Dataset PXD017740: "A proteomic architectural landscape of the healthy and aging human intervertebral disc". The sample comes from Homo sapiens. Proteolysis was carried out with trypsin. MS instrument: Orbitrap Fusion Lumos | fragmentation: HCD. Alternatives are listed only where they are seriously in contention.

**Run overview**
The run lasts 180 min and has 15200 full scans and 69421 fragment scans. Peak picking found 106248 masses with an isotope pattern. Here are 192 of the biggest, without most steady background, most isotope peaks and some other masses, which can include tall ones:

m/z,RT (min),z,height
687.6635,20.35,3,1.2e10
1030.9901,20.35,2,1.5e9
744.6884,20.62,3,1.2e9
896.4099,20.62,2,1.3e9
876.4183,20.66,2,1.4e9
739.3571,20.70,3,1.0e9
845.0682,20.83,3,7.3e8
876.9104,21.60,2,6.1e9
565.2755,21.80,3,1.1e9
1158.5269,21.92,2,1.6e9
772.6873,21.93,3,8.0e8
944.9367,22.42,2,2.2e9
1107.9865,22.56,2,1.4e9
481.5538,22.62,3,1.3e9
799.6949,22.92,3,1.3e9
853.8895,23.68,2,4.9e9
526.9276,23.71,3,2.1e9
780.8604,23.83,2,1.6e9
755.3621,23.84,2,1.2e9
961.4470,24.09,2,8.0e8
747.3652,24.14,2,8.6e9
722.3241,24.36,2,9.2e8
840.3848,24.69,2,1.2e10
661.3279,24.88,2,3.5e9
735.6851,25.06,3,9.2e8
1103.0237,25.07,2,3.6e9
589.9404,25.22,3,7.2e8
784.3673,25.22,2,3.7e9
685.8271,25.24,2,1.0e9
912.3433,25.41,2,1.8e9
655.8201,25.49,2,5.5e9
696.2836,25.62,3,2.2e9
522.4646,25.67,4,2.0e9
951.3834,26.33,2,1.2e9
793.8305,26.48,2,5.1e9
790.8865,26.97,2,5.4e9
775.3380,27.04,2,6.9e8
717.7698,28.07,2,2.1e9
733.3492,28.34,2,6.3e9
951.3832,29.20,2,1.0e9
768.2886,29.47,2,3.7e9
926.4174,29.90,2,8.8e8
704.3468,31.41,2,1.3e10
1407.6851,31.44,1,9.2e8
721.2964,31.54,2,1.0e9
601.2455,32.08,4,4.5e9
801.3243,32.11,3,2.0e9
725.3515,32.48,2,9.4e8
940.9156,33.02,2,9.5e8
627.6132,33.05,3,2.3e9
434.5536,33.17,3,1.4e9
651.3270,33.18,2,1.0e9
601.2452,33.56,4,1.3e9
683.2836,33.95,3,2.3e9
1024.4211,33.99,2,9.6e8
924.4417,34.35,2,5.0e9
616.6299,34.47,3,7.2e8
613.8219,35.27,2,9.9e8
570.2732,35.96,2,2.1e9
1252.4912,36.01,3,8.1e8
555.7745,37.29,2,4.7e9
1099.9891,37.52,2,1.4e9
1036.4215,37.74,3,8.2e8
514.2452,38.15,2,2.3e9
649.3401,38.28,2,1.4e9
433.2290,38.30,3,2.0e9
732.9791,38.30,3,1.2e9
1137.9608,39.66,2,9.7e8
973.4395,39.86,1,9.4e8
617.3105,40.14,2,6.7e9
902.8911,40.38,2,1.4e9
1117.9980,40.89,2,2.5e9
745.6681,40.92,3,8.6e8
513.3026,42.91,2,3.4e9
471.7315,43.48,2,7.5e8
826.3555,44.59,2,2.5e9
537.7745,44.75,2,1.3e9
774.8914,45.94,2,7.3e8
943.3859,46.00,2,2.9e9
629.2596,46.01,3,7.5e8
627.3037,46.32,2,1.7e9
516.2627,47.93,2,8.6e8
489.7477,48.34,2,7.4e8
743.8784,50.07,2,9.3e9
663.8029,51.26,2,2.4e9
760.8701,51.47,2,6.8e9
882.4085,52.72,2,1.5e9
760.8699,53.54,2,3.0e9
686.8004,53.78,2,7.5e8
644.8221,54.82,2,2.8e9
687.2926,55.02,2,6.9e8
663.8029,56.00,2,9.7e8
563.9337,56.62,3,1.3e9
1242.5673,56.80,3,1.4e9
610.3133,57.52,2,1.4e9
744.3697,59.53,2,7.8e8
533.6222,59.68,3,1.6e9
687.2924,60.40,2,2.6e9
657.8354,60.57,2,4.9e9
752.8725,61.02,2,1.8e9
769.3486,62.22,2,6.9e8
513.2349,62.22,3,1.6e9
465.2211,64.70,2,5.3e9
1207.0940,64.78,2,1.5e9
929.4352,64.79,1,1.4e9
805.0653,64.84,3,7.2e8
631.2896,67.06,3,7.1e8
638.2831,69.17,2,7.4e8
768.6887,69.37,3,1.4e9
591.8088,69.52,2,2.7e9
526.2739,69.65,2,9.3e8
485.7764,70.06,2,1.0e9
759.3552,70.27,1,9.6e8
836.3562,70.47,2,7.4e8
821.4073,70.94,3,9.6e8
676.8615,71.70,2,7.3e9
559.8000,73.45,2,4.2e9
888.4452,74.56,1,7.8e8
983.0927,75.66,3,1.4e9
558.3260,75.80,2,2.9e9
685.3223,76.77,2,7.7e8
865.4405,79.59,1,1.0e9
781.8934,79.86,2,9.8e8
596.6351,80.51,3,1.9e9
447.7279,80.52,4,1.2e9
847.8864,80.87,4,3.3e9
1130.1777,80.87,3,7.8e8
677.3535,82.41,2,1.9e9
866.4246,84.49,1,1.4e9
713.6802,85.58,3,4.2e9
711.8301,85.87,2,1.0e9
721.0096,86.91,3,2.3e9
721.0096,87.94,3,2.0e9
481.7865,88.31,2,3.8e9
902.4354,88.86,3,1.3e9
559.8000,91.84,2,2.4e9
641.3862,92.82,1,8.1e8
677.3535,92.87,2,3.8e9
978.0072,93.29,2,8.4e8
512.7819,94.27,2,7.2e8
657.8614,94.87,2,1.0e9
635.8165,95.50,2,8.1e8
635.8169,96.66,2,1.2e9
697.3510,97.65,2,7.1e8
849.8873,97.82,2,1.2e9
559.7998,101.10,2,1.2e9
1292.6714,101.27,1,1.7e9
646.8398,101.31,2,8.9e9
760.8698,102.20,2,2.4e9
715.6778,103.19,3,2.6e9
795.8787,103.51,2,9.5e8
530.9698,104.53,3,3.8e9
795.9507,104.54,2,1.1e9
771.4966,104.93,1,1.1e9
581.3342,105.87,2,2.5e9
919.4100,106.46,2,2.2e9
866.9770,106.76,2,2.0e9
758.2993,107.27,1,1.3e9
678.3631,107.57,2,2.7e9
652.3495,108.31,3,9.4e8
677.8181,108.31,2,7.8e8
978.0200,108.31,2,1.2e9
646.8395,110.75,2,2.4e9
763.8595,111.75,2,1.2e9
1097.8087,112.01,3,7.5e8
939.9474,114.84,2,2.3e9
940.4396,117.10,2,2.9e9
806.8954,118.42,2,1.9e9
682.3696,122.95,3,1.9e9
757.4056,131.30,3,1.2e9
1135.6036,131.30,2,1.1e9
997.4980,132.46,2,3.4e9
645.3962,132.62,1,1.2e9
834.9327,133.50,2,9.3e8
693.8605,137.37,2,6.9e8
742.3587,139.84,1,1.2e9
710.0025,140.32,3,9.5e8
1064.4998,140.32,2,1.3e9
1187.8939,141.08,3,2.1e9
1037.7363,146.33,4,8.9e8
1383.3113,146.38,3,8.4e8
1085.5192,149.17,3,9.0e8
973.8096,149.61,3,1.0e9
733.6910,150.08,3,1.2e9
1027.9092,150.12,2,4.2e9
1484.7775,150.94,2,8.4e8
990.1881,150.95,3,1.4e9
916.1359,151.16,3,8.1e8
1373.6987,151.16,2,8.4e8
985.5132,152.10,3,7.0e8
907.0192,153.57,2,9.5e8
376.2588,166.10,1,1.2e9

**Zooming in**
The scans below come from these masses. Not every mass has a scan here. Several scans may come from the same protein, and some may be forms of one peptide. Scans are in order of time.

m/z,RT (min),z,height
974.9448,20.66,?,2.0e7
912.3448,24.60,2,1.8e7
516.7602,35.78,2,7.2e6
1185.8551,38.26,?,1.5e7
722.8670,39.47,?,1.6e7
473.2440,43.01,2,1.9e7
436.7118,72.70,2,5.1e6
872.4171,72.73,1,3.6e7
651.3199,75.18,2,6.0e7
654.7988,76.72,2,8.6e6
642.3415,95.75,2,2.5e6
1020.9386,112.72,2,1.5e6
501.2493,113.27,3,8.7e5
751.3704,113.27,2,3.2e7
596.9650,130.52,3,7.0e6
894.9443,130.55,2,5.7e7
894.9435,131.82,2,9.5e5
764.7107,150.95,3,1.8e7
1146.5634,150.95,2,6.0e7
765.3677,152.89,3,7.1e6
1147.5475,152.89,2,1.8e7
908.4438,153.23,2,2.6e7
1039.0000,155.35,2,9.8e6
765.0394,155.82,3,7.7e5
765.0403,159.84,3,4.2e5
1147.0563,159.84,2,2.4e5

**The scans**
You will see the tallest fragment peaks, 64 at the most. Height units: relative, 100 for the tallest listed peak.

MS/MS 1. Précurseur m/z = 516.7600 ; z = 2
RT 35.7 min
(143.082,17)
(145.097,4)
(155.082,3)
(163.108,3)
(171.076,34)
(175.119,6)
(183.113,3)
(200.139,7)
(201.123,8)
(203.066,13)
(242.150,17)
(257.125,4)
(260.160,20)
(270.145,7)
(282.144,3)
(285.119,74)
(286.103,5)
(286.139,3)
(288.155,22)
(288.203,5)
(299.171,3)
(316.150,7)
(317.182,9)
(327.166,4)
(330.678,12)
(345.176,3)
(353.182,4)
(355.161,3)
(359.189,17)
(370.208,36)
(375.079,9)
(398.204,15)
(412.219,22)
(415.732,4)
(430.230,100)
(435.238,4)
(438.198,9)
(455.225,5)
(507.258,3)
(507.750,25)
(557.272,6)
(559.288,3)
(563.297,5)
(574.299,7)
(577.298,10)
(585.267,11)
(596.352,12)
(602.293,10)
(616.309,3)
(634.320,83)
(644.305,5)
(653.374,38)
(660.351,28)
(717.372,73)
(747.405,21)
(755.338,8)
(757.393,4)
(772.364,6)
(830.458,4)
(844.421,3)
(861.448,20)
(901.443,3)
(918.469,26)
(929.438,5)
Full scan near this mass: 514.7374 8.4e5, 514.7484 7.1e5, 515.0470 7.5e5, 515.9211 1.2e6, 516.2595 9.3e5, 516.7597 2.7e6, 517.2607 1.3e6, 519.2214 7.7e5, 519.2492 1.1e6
Peptide: SDLGPQM(ox)LR (prob. 0.99)
Protein: Cartilage oligomeric matrix protein (COMP, P49747)
Assignments: 175.119 = y1, 288.203 = y2, 435.238 = y3, 563.297 = y4, 660.351 = y5, 330.678 = y5++, 717.372 = y6, 359.189 = y6++, 830.458 = y7, 415.732 = y7++, 203.066 = b2, 316.150 = b3, 596.352 = y5-CH4SO, 653.374 = y6-CH4SO, 355.161 = b4-H2O, 288.155 = a3, 286.139 = int. DLG

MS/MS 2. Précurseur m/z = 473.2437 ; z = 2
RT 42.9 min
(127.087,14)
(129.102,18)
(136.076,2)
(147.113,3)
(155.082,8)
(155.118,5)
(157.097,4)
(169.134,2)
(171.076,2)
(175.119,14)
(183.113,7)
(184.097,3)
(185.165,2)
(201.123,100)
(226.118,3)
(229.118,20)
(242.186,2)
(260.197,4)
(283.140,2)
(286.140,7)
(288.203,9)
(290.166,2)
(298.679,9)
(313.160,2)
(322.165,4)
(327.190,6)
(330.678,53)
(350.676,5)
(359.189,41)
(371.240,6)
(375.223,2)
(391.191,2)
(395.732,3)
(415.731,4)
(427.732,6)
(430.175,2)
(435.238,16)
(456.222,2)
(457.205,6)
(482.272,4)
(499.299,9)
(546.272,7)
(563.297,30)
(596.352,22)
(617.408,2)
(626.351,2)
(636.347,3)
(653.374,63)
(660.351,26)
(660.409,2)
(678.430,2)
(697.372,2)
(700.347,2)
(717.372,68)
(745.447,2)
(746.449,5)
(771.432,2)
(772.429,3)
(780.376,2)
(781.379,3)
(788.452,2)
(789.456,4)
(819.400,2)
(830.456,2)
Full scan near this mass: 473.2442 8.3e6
Compared with scan 1, this peptide measures about 87.03 Da lighter. Recurring here: that scan's y3, y4, y5, y5++, y6, y6++, y7 and y7++. Moved by the same mass: scan 1's b3 to 229.118 (b2 here).
Peptide: DLGPQM(ox)LR (prob. 0.99)
Protein: Cartilage oligomeric matrix protein (COMP, P49747)
Assignments: 175.119 = y1, 288.203 = y2, 435.238 = y3, 563.297 = y4, 660.351 = y5, 330.678 = y5++, 717.372 = y6, 359.189 = y6++, 830.456 = y7, 415.731 = y7++, 229.118 = b2, 286.140 = b3, 371.240 = y3-CH4SO, 499.299 = y4-CH4SO, 546.272 = y4-NH3, 596.352 = y5-CH4SO, 298.679 = y5-CH4SO++, 322.165 = y5-NH3++, 653.374 = y6-CH4SO, 700.347 = y6-NH3, 327.190 = y6-CH4SO++, 350.676 = y6-NH3++, 201.123 = a2, 127.087 = int. GP-CO, 155.082 = int. GP, 226.118 = int. PQ, 283.140 = int. GPQ, 430.175 = int. GPQM(ox)

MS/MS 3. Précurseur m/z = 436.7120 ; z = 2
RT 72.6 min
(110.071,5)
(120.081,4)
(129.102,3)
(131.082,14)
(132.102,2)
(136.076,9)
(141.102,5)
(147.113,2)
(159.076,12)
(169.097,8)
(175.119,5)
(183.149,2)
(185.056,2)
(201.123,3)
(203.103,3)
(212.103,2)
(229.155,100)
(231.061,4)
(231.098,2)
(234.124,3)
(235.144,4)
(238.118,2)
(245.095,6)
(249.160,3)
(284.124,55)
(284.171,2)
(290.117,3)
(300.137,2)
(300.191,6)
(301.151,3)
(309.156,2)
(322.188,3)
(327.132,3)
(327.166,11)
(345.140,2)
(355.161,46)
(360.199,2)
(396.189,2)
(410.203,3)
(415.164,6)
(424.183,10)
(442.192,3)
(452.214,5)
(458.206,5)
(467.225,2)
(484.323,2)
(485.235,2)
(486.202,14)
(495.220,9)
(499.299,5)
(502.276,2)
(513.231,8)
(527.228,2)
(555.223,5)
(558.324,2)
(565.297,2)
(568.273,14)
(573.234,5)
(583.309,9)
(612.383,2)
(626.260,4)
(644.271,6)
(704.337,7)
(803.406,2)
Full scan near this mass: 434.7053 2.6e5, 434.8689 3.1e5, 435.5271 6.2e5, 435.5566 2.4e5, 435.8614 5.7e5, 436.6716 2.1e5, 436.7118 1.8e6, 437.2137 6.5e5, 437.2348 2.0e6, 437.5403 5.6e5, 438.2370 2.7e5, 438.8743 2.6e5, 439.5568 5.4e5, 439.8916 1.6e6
Peptide: SAMPADAPL (prob. 0.99)
Protein: Fibromodulin (FMOD, Q06828)
Assignments: 132.102 = y1, 229.155 = y2, 300.191 = y3, 583.309 = y6, 159.076 = b2, 290.117 = b3, 458.206 = b5, 573.234 = b6, 644.271 = b7, 565.297 = y6-H2O, 555.223 = b6-H2O, 626.260 = b7-H2O, 131.082 = a2, 284.124 = int. PAD, 300.137 = int. AMP, 355.161 = int. PADA, 415.164 = int. MPAD, 452.214 = int. PADAP

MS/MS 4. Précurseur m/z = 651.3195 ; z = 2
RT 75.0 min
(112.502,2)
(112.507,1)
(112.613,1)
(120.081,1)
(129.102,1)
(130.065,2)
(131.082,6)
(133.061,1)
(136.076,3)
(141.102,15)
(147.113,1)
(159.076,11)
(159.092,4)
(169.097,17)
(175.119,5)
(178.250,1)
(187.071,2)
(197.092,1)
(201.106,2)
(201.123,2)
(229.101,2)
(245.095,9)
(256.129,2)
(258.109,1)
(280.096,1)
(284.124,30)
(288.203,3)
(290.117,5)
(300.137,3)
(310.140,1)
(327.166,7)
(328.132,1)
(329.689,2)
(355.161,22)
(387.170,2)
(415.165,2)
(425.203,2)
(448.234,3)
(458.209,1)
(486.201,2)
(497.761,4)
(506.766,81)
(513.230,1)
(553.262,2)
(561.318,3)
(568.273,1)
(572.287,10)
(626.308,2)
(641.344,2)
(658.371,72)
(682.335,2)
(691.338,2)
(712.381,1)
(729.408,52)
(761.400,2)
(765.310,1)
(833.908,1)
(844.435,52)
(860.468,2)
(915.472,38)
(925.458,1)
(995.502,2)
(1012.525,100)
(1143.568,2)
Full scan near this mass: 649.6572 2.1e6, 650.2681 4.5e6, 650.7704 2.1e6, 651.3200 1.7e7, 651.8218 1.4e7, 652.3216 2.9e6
Against scan 3, this peptide measures about 429.21 Da heavier. Recurring here: scan 3's b2, b3 and b5. Moved by the same mass: that scan's y1 to 561.318 (y4 here), y2 to 658.371 (y5 here), y3 to 729.408 (y6 here), y6 to 1012.525 (y9 here).
Peptide: SAMPADAPLC(cam)LR (prob. 0.99)
Protein: Fibromodulin (FMOD, Q06828)
Assignments: 175.119 = y1, 288.203 = y2, 448.234 = y3, 561.318 = y4, 658.371 = y5, 729.408 = y6, 844.435 = y7, 915.472 = y8, 1012.525 = y9, 506.766 = y9++, 1143.568 = y10, 572.287 = y10++, 159.076 = b2, 290.117 = b3, 387.170 = b4, 458.209 = b5, 641.344 = y5-NH3, 712.381 = y6-NH3, 995.502 = y9-NH3, 497.761 = y9-H2O++, 131.082 = a2, 141.102 = int. PA-CO, 169.097 = int. PA, 187.071 = int. AD, 201.106 = int. MP-CO, 229.101 = int. MP, 258.109 = int. ADA, 284.124 = int. PAD, 300.137 = int. AMP, 355.161 = int. PADA, 415.165 = int. MPAD

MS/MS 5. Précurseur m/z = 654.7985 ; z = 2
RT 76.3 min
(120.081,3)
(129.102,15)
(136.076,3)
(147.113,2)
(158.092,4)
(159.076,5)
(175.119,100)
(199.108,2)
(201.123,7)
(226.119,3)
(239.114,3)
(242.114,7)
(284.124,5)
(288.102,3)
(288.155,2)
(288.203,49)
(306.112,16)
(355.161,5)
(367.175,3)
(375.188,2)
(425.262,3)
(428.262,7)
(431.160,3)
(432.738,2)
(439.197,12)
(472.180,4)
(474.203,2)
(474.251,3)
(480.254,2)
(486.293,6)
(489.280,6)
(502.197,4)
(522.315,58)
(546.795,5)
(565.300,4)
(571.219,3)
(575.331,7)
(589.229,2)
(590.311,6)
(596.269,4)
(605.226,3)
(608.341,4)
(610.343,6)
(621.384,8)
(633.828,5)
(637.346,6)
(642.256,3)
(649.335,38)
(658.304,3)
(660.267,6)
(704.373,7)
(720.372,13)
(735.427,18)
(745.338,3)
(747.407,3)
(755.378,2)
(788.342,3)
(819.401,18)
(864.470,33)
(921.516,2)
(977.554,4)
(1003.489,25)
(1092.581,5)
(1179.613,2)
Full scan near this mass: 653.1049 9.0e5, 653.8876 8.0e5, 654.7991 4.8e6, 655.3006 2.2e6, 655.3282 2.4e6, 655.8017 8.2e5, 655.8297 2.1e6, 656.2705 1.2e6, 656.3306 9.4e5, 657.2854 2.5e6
Relative to scan 4, this peptide measures about 6.96 Da heavier. Recurring here: scan 4's b2, y1 and y2.
Peptide: SAM(ox)PADAPLC(triox)LR (prob. 0.90)
Protein: Fibromodulin (FMOD, Q06828)
Assignments: 175.119 = y1, 288.203 = y2, 439.197 = y3, 649.335 = y5, 720.372 = y6, 1003.489 = y9, 159.076 = b2, 306.112 = b3, 474.203 = b5, 589.229 = b6, 660.267 = b7, 158.092 = y1-NH3, 242.114 = b3-CH4SO, 288.102 = b3-H2O, 571.219 = b6-H2O, 596.269 = b7-CH4SO, 642.256 = b7-H2O, 284.124 = int. PAD, 355.161 = int. PADA, 431.160 = int. M(ox)PAD, 565.300 = int. PADAPL

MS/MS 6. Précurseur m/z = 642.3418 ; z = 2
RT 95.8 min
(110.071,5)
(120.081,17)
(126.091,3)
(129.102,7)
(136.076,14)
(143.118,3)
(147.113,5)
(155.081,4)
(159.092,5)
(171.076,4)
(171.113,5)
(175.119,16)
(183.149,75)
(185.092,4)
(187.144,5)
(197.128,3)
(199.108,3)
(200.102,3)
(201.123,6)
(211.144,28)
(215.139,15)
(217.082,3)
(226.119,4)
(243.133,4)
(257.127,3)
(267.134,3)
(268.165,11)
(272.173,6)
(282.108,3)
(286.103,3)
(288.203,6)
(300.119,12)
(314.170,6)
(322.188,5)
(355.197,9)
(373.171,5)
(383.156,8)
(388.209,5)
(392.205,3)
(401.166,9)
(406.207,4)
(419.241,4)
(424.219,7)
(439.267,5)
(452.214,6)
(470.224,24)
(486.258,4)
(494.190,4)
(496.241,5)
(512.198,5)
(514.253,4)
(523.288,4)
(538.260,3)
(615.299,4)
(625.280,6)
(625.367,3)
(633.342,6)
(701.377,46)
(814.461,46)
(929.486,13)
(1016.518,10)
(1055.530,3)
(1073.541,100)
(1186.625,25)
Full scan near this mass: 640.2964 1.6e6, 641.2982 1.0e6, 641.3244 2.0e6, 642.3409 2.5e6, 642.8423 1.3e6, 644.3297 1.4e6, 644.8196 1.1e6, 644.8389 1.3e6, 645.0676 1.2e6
Against scan 1, the neutral mass is about 251.16 Da heavier. Recurring here: that scan's y1 and y2. Shifted by that mass: that scan's y4 to 814.461 (y7 here).
Peptide: PLGSDLGPQMLR (prob. 0.99)
Protein: Cartilage oligomeric matrix protein (COMP, P49747)
Assignments: 175.119 = y1, 288.203 = y2, 419.241 = y3, 701.377 = y6, 814.461 = y7, 929.486 = y8, 1016.518 = y9, 1073.541 = y10, 1186.625 = y11, 211.144 = b2, 268.165 = b3, 355.197 = b4, 470.224 = b5, 1055.530 = y10-H2O, 452.214 = b5-H2O, 183.149 = a2, 633.342 = p-H2O++, 143.118 = int. LG-CO, 155.081 = int. GP, 171.113 = int. LG, 226.119 = int. PQ, 373.171 = int. LGSD

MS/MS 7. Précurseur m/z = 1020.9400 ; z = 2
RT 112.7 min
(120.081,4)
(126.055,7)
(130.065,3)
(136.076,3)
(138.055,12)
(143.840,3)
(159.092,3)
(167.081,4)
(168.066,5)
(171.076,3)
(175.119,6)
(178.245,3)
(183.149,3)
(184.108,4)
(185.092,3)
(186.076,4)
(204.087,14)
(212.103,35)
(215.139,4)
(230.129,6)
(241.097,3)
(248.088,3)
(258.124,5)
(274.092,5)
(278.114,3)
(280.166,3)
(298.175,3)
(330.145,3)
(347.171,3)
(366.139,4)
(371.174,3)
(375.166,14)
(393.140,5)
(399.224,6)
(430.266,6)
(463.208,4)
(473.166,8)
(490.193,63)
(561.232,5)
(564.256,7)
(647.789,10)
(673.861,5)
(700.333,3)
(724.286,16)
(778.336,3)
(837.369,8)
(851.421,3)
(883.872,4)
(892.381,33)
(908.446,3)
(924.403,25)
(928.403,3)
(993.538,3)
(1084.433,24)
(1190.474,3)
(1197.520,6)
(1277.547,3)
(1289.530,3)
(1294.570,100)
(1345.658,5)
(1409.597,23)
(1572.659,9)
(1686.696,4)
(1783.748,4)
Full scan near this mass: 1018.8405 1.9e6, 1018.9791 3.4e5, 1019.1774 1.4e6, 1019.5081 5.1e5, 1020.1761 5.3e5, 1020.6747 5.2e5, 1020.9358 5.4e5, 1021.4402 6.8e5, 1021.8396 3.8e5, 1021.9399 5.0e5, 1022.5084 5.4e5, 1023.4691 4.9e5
Peptide: WAPNYDPLC(cam)SLC(cam)TC(cam)QR (prob. 0.99)
Protein: Chordin (CHRD, Q9H2X0)
Assignments: 175.119 = y1, 463.208 = y3, 564.256 = y4, 724.286 = y5, 837.369 = y6, 924.403 = y7, 1084.433 = y8, 1197.520 = y9, 1294.570 = y10, 647.789 = y10++, 1409.597 = y11, 1572.659 = y12, 1686.696 = y13, 1783.748 = y14, 892.381 = y14++, 258.124 = b2, 1277.547 = y10-NH3, 883.872 = y14-NH3++, 230.129 = a2, 184.108 = int. PN-CO, 212.103 = int. PN, 278.114 = int. NY, 371.174 = int. PLC(cam), 375.166 = int. PNY, 393.140 = int. NYD, 490.193 = int. PNYD, 700.333 = int. PNYDPL, 136.076 = immonium Y, 159.092 = immonium W

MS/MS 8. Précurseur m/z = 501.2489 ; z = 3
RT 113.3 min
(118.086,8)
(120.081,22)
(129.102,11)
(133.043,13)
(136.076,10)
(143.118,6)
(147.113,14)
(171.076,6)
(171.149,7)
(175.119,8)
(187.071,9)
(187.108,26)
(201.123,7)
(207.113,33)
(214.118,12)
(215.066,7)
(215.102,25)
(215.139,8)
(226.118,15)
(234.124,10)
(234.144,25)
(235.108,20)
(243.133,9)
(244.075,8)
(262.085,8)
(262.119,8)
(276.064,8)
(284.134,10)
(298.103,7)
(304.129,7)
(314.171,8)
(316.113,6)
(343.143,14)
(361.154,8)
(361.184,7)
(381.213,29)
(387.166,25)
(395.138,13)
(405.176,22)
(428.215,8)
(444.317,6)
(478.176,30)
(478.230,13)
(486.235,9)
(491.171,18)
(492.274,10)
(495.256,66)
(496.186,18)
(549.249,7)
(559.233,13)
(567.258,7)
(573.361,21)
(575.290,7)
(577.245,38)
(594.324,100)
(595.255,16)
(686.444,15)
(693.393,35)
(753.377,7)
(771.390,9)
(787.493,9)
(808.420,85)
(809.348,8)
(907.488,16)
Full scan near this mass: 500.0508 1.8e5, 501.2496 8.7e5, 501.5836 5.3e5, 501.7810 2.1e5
Peptide: SFC(cam)TVVDVVNFSK (prob. 0.99)
Protein: Fibromodulin (FMOD, Q06828)
Assignments: 147.113 = y1, 234.144 = y2, 381.213 = y3, 495.256 = y4, 594.324 = y5, 693.393 = y6, 808.420 = y7, 907.488 = y8, 235.108 = b2, 395.138 = b3, 496.186 = b4, 595.255 = b5, 809.348 = b7, 129.102 = y1-H2O, 478.230 = y4-NH3, 478.176 = b4-H2O, 577.245 = b5-H2O, 207.113 = a2, 567.258 = a5, 187.108 = int. VD-CO, 201.123 = int. TV, 214.118 = int. VN, 215.102 = int. VD, 234.124 = int. NF-CO, 244.075 = int. C(cam)T-H2O, 262.085 = int. C(cam)T, 262.119 = int. NF, 314.171 = int. VVD, 343.143 = int. C(cam)TV-H2O, 361.154 = int. C(cam)TV, 361.184 = int. VNF, 428.215 = int. DVVN, 120.081 = immonium F, 133.043 = immonium C(cam)

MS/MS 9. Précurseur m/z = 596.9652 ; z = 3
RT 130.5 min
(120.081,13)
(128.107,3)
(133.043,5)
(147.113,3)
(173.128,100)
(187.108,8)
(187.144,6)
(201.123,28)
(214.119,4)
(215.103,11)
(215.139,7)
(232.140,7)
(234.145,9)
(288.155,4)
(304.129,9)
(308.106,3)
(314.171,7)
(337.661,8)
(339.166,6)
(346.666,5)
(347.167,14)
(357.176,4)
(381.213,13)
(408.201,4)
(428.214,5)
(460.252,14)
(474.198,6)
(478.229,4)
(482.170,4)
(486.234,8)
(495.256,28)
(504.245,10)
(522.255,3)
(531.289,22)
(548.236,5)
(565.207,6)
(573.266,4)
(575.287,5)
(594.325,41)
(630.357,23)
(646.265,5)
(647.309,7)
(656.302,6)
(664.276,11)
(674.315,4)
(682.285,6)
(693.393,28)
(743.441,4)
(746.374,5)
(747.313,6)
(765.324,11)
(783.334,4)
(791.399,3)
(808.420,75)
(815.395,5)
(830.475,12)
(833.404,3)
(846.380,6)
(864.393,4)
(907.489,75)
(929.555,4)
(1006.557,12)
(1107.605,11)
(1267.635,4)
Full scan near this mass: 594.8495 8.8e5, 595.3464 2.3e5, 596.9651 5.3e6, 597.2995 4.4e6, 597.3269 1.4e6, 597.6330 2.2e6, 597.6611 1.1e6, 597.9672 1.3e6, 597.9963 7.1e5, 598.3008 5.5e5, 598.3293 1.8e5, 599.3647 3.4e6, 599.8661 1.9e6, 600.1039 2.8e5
Relative to scan 8, this peptide measures about 287.15 Da heavier. Recurring here: scan 8's y1, y2, y3, y4, y5, y6, y7 and y8. Shifted by that mass: that scan's b2 to 522.255 (b5 here), b3 to 682.285 (b6 here), b4 to 783.334 (b7 here).
Peptide: SISSFC(cam)TVVDVVNFSK (prob. 0.99)
Protein: Fibromodulin (FMOD, Q06828)
Assignments: 147.113 = y1, 234.145 = y2, 381.213 = y3, 495.256 = y4, 594.325 = y5, 693.393 = y6, 808.420 = y7, 907.489 = y8, 1006.557 = y9, 1107.605 = y10, 1267.635 = y11, 201.123 = b2, 288.155 = b3, 522.255 = b5, 682.285 = b6, 783.334 = b7, 478.229 = y4-NH3, 791.399 = y7-NH3, 357.176 = b4-H2O, 504.245 = b5-H2O, 664.276 = b6-H2O, 765.324 = b7-H2O, 864.393 = b8-H2O, 173.128 = a2, 187.108 = int. VD-CO, 214.119 = int. VN, 215.103 = int. VD, 308.106 = int. FC(cam), 314.171 = int. VVD, 428.214 = int. DVVN, 460.252 = int. VVNF, 482.170 = int. SSFC(cam), 120.081 = immonium F, 133.043 = immonium C(cam)

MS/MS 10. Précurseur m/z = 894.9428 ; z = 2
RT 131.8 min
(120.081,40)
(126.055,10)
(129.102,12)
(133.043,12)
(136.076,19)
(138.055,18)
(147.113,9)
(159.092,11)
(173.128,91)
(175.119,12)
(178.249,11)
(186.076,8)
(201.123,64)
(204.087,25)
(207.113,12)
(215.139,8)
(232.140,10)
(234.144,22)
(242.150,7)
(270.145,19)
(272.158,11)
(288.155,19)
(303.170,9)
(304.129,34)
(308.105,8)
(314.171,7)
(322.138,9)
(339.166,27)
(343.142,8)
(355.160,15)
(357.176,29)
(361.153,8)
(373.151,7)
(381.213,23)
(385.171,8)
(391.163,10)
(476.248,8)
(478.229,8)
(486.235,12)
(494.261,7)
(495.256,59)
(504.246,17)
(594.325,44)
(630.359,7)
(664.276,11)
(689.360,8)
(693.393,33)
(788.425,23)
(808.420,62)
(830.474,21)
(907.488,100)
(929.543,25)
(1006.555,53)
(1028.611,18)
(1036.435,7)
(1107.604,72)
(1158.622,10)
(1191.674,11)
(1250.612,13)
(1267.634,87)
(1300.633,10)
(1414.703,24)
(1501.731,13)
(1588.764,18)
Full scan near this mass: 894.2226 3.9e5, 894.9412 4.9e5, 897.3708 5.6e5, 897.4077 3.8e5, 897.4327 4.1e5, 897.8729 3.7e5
The same neutral mass as scan 9, at another charge. The peaks in common include that scan's y4, y5, y6, y7, y8, y9, y10 and y11.
Peptide: SISSFC(cam)TVVDVVNFSK (prob. 0.99)
Protein: Fibromodulin (FMOD, Q06828)
Assignments: 147.113 = y1, 234.144 = y2, 381.213 = y3, 495.256 = y4, 594.325 = y5, 693.393 = y6, 808.420 = y7, 907.488 = y8, 1006.555 = y9, 1107.604 = y10, 1267.634 = y11, 1414.703 = y12, 1501.731 = y13, 1588.764 = y14, 201.123 = b2, 288.155 = b3, 129.102 = y1-H2O, 478.229 = y4-NH3, 1250.612 = y11-NH3, 270.145 = b3-H2O, 357.176 = b4-H2O, 504.246 = b5-H2O, 664.276 = b6-H2O, 173.128 = a2, 304.129 = int. SSF-H2O, 308.105 = int. FC(cam), 314.171 = int. VVD, 322.138 = int. SSF, 343.142 = int. C(cam)TV-H2O, 361.153 = int. C(cam)TV, 120.081 = immonium F, 133.043 = immonium C(cam)

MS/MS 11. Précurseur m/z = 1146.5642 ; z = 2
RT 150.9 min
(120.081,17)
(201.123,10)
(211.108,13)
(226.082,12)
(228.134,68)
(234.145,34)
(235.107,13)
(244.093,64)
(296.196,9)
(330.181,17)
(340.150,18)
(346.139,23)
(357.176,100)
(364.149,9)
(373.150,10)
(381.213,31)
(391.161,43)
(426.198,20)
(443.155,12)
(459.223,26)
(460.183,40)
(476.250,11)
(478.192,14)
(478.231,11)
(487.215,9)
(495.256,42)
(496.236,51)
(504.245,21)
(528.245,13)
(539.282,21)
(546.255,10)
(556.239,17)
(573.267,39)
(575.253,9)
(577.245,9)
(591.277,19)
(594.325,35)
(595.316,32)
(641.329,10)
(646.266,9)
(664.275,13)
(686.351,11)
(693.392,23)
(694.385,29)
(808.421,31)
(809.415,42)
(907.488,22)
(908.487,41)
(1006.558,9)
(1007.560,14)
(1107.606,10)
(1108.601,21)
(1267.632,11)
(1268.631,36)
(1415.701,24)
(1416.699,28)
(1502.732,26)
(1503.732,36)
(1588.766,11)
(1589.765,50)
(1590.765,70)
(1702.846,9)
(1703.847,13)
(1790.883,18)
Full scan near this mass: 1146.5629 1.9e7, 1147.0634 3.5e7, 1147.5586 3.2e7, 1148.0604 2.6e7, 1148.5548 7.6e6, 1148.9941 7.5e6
Against scan 9, the neutral mass is about 503.24 Da heavier. Shared peaks include scan 9's y4, y5, y6, y7, y8, y9, y10 and y11.
Peptide: INEFSISSFC(cam)TVVDVVNFSK (prob. 0.99)
Protein: Fibromodulin (FMOD, Q06828)
Assignments: 234.145 = y2, 381.213 = y3, 495.256 = y4, 594.325 = y5, 693.392 = y6, 808.421 = y7, 907.488 = y8, 1006.558 = y9, 1107.606 = y10, 1267.632 = y11, 1588.766 = y14, 228.134 = b2, 357.176 = b3, 504.245 = b4, 591.277 = b5, 478.231 = y4-NH3, 211.108 = b2-NH3, 340.150 = b3-NH3, 487.215 = b4-NH3, 573.267 = b5-H2O, 686.351 = b6-H2O, 476.250 = a4, 346.139 = int. EFS-H2O, 364.149 = int. EFS, 373.150 = int. NEF-H2O, 391.161 = int. NEF, 478.192 = int. NEFS, 120.081 = immonium F

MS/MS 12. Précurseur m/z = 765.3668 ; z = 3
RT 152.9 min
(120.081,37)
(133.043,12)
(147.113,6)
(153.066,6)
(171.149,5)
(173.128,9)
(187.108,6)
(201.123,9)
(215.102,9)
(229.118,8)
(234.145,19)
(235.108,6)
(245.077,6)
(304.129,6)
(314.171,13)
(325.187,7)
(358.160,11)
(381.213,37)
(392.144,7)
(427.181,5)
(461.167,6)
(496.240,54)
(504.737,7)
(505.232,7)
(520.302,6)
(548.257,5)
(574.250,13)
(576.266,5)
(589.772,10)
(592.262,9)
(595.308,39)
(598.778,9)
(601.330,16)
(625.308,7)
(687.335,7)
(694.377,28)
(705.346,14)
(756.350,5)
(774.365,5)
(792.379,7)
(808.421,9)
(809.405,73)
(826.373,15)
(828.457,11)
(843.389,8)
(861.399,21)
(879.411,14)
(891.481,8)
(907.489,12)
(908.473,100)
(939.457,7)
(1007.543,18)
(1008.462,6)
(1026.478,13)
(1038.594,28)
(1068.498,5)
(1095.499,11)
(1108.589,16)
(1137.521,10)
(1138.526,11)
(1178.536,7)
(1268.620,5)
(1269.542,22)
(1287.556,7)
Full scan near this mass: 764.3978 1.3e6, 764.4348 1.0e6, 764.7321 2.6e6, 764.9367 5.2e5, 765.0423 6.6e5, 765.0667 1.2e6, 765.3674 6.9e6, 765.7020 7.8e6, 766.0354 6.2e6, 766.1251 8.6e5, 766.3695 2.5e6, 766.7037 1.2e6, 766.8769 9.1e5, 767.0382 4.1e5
Relative to scan 9, this peptide measures about 505.20 Da heavier. Shared peaks include scan 9's y1, y2 and y3.
Peptide: IN(deam)EFSISSFC(cam)TVVDVVN(deam)FSK (prob. 0.98)
Protein: Fibromodulin (FMOD, Q06828)
Assignments: 147.113 = y1, 234.145 = y2, 381.213 = y3, 496.240 = y4, 595.308 = y5, 694.377 = y6, 809.405 = y7, 908.473 = y8, 1007.543 = y9, 1108.589 = y10, 1268.620 = y11, 229.118 = b2, 358.160 = b3, 505.232 = b4, 592.262 = b5, 705.346 = b6, 792.379 = b7, 879.411 = b8, 1026.478 = b9, 1287.556 = b11, 574.250 = b5-H2O, 687.335 = b6-H2O, 774.365 = b7-H2O, 861.399 = b8-H2O, 1008.462 = b9-H2O, 1269.542 = b11-H2O, 201.123 = a2, 187.108 = int. VD-CO, 215.102 = int. VD, 235.108 = int. FS, 245.077 = int. N(deam)E, 314.171 = int. VVD, 392.144 = int. N(deam)EF, 120.081 = immonium F, 133.043 = immonium C(cam)

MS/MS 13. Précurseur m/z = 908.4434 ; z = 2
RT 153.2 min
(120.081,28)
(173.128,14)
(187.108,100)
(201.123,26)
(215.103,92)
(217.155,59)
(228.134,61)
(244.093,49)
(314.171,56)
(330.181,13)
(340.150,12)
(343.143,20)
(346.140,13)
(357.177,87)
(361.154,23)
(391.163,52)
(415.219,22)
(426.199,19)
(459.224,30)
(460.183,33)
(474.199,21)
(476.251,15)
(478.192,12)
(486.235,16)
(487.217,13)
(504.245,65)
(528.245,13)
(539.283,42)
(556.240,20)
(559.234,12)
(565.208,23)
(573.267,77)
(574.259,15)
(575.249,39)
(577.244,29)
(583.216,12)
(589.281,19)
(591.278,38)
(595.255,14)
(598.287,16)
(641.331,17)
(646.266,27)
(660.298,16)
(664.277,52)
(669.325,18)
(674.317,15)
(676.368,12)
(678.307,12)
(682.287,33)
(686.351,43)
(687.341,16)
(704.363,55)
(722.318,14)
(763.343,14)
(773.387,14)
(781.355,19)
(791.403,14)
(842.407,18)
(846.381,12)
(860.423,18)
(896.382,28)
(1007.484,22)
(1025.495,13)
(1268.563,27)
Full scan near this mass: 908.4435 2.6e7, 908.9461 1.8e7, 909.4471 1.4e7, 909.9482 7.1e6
Compared with scan 11, this peptide measures about 476.24 Da lighter. Shared peaks include scan 11's b2, b3, b4 and b5. Moved by the same mass: scan 11's y6 to 217.155 (y2 here).
Peptide: INEFSISSFC(cam)TVVDVV (prob. 0.99)
Protein: Fibromodulin (FMOD, Q06828)
Assignments: 217.155 = y2, 228.134 = b2, 357.177 = b3, 504.245 = b4, 591.278 = b5, 704.363 = b6, 1025.495 = b9, 314.171 = y3-H2O, 340.150 = b3-NH3, 486.235 = b4-H2O, 487.217 = b4-NH3, 573.267 = b5-H2O, 686.351 = b6-H2O, 687.341 = b6-NH3, 773.387 = b7-H2O, 860.423 = b8-H2O, 1007.484 = b9-H2O, 1268.563 = b11-H2O, 476.251 = a4, 676.368 = a6, 173.128 = int. SI-CO, 187.108 = int. VD-CO, 201.123 = int. SI, 215.103 = int. VD, 244.093 = int. NE, 343.143 = int. C(cam)TV-H2O, 361.154 = int. C(cam)TV, 391.163 = int. NEF, 415.219 = int. TVVD, 478.192 = int. NEFS, 120.081 = immonium F

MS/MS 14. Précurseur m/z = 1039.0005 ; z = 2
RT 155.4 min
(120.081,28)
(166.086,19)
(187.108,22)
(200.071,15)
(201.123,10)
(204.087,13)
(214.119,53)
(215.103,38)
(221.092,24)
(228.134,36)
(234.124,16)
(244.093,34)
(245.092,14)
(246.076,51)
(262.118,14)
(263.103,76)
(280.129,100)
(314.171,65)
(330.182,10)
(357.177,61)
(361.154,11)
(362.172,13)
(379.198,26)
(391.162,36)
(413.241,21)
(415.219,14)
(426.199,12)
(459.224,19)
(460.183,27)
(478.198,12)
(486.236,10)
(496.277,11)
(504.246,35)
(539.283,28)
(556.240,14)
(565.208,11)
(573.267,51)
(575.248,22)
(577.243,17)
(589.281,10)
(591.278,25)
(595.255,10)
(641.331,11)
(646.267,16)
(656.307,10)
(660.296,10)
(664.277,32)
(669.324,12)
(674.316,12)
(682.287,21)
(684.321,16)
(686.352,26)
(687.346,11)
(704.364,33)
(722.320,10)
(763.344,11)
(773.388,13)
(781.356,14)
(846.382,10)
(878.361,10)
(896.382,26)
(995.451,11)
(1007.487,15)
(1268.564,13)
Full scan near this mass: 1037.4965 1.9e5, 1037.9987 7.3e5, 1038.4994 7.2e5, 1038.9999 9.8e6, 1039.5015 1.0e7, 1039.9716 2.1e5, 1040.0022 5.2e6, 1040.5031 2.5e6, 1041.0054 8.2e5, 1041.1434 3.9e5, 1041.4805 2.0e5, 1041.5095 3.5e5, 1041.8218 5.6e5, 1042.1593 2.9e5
Relative to scan 11, this peptide measures about 215.13 Da lighter. Shared peaks include that scan's b2, b3, b4 and b5. Moved by the same mass: that scan's y3 to 166.086 (y1 here), y4 to 280.129 (y2 here), y5 to 379.198 (y3 here).
Peptide: INEFSISSFC(cam)TVVDVVNF (prob. 0.90)
Protein: Fibromodulin (FMOD, Q06828)
Assignments: 166.086 = y1, 280.129 = y2, 379.198 = y3, 228.134 = b2, 357.177 = b3, 504.246 = b4, 591.278 = b5, 704.364 = b6, 262.118 = y2-H2O, 263.103 = y2-NH3, 362.172 = y3-NH3, 486.236 = b4-H2O, 573.267 = b5-H2O, 686.352 = b6-H2O, 773.388 = b7-H2O, 1007.487 = b9-H2O, 1268.564 = b11-H2O, 187.108 = int. VD-CO, 201.123 = int. SI, 214.119 = int. VN, 215.103 = int. VD, 244.093 = int. NE, 314.171 = int. VVD, 361.154 = int. C(cam)TV, 391.162 = int. NEF, 413.241 = int. VVDV, 415.219 = int. TVVD, 120.081 = immonium F

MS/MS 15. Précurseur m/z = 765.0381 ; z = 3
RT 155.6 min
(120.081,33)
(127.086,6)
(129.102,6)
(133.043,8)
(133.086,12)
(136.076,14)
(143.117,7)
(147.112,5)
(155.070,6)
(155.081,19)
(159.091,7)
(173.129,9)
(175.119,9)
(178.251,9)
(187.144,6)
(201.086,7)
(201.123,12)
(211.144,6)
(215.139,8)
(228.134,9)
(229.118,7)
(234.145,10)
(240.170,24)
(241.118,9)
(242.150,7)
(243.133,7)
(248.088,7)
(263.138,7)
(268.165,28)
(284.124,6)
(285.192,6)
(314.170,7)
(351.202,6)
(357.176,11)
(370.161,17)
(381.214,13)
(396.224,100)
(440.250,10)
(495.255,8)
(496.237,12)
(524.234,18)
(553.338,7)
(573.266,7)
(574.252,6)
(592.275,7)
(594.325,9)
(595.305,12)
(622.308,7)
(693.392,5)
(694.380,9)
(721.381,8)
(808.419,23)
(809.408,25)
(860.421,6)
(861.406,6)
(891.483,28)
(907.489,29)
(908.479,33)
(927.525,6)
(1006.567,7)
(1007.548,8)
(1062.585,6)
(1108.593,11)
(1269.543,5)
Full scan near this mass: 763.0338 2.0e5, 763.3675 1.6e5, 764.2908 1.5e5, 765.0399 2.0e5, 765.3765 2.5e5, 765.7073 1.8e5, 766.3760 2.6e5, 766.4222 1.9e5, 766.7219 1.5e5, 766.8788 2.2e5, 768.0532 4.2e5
Against scan 12, this peptide measures about 0.99 Da lighter. Shared peaks include that scan's y3, y4, y5, y6, y7, y8, y9 and y10. Moved by the same mass: scan 12's b2 to 228.134, b3 to 357.176.
Peptide: INEFSISSFC(cam)TVVDVVN(deam)FSK (prob. 0.55) or something else (prob. 0.45)
Protein: Fibromodulin (FMOD, Q06828), if the peptide is right
Assignments: 147.112 = y1, 234.145 = y2, 381.214 = y3, 496.237 = y4, 595.305 = y5, 694.380 = y6, 809.408 = y7, 908.479 = y8, 1007.548 = y9, 1108.593 = y10, 228.134 = b2, 357.176 = b3, 129.102 = y1-H2O, 573.266 = b5-H2O, 574.252 = b5-NH3, 860.421 = b8-H2O, 861.406 = b8-NH3, 1269.543 = b11-NH3, 314.170 = int. VVD, 120.081 = immonium F, 133.043 = immonium C(cam)

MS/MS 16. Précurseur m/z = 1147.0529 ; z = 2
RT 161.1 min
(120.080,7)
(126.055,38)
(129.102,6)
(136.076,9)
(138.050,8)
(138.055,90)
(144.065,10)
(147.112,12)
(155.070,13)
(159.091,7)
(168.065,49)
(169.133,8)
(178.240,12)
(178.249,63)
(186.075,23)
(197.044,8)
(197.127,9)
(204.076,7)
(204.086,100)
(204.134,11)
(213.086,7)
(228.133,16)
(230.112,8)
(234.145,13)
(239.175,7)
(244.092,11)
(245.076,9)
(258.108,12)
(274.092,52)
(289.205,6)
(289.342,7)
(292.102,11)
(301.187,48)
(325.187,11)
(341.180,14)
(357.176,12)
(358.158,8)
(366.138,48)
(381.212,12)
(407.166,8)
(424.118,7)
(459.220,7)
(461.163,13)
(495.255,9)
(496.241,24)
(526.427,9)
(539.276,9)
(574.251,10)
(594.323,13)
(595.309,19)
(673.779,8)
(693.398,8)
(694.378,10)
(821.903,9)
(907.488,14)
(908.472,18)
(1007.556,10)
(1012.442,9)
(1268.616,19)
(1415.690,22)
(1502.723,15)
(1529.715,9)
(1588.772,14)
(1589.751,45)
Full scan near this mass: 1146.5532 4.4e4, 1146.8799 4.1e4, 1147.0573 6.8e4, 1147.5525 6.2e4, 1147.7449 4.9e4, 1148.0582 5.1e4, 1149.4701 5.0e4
Against scan 12, the neutral mass is about 0.99 Da lighter. Shared peaks include scan 12's y1, y2, y3, y4, y5, y6, y8 and y11. Shifted by that mass: that scan's b2 to 228.133, b3 to 357.176.
Peptide: INEFSISSFC(cam)TVVDVVN(deam)FSK (prob. 0.95)
Protein: Fibromodulin (FMOD, Q06828)
Assignments: 147.112 = y1, 234.145 = y2, 381.212 = y3, 496.241 = y4, 595.309 = y5, 694.378 = y6, 908.472 = y8, 1268.616 = y11, 1415.690 = y12, 1502.723 = y13, 1589.751 = y14, 228.133 = b2, 357.176 = b3, 129.102 = y1-H2O, 574.251 = b5-NH3, 120.080 = immonium F

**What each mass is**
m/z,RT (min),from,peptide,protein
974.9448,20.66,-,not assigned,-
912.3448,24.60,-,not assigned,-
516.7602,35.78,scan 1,SDLGPQM(ox)LR,COMP
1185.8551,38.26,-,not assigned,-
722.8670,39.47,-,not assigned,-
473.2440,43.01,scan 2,DLGPQM(ox)LR,COMP
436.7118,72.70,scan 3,SAMPADAPL,FMOD
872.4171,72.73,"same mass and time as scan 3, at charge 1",SAMPADAPL,FMOD
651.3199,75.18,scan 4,SAMPADAPLC(cam)LR,FMOD
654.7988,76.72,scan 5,SAM(ox)PADAPLC(triox)LR,FMOD
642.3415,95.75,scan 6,PLGSDLGPQMLR,COMP
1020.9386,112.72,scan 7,WAPNYDPLC(cam)SLC(cam)TC(cam)QR,CHRD
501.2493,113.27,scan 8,SFC(cam)TVVDVVNFSK,FMOD
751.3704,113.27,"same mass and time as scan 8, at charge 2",SFC(cam)TVVDVVNFSK,FMOD
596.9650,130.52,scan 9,SISSFC(cam)TVVDVVNFSK,FMOD
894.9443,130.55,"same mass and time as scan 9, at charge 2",SISSFC(cam)TVVDVVNFSK,FMOD
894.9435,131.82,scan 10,SISSFC(cam)TVVDVVNFSK,FMOD
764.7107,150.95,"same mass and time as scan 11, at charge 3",INEFSISSFC(cam)TVVDVVNFSK,FMOD
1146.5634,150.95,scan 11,INEFSISSFC(cam)TVVDVVNFSK,FMOD
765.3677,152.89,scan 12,IN(deam)EFSISSFC(cam)TVVDVVN(deam)FSK,FMOD
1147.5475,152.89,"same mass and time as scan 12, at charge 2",IN(deam)EFSISSFC(cam)TVVDVVN(deam)FSK,FMOD
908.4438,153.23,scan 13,INEFSISSFC(cam)TVVDVV,FMOD
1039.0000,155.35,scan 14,INEFSISSFC(cam)TVVDVVNF,FMOD
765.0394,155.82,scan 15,INEFSISSFC(cam)TVVDVVN(deam)FSK (uncertain),"FMOD, if the peptide is right"
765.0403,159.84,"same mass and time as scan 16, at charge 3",INEFSISSFC(cam)TVVDVVN(deam)FSK,FMOD
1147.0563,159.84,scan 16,INEFSISSFC(cam)TVVDVVN(deam)FSK,FMOD

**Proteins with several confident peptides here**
- Scans 1, 2 and 6: 3 peptides of Cartilage oligomeric matrix protein (COMP, P49747). These scans cover residues 25-36 of its 757 residues.
- Scans 3, 4, 5, 8, 9, 10, 11, 12, 13, 14 and 16: 7 peptides of Fibromodulin (FMOD, Q06828). These scans cover residues 325-344 and 358-369 of its 376 residues. Scan 15 may belong here too.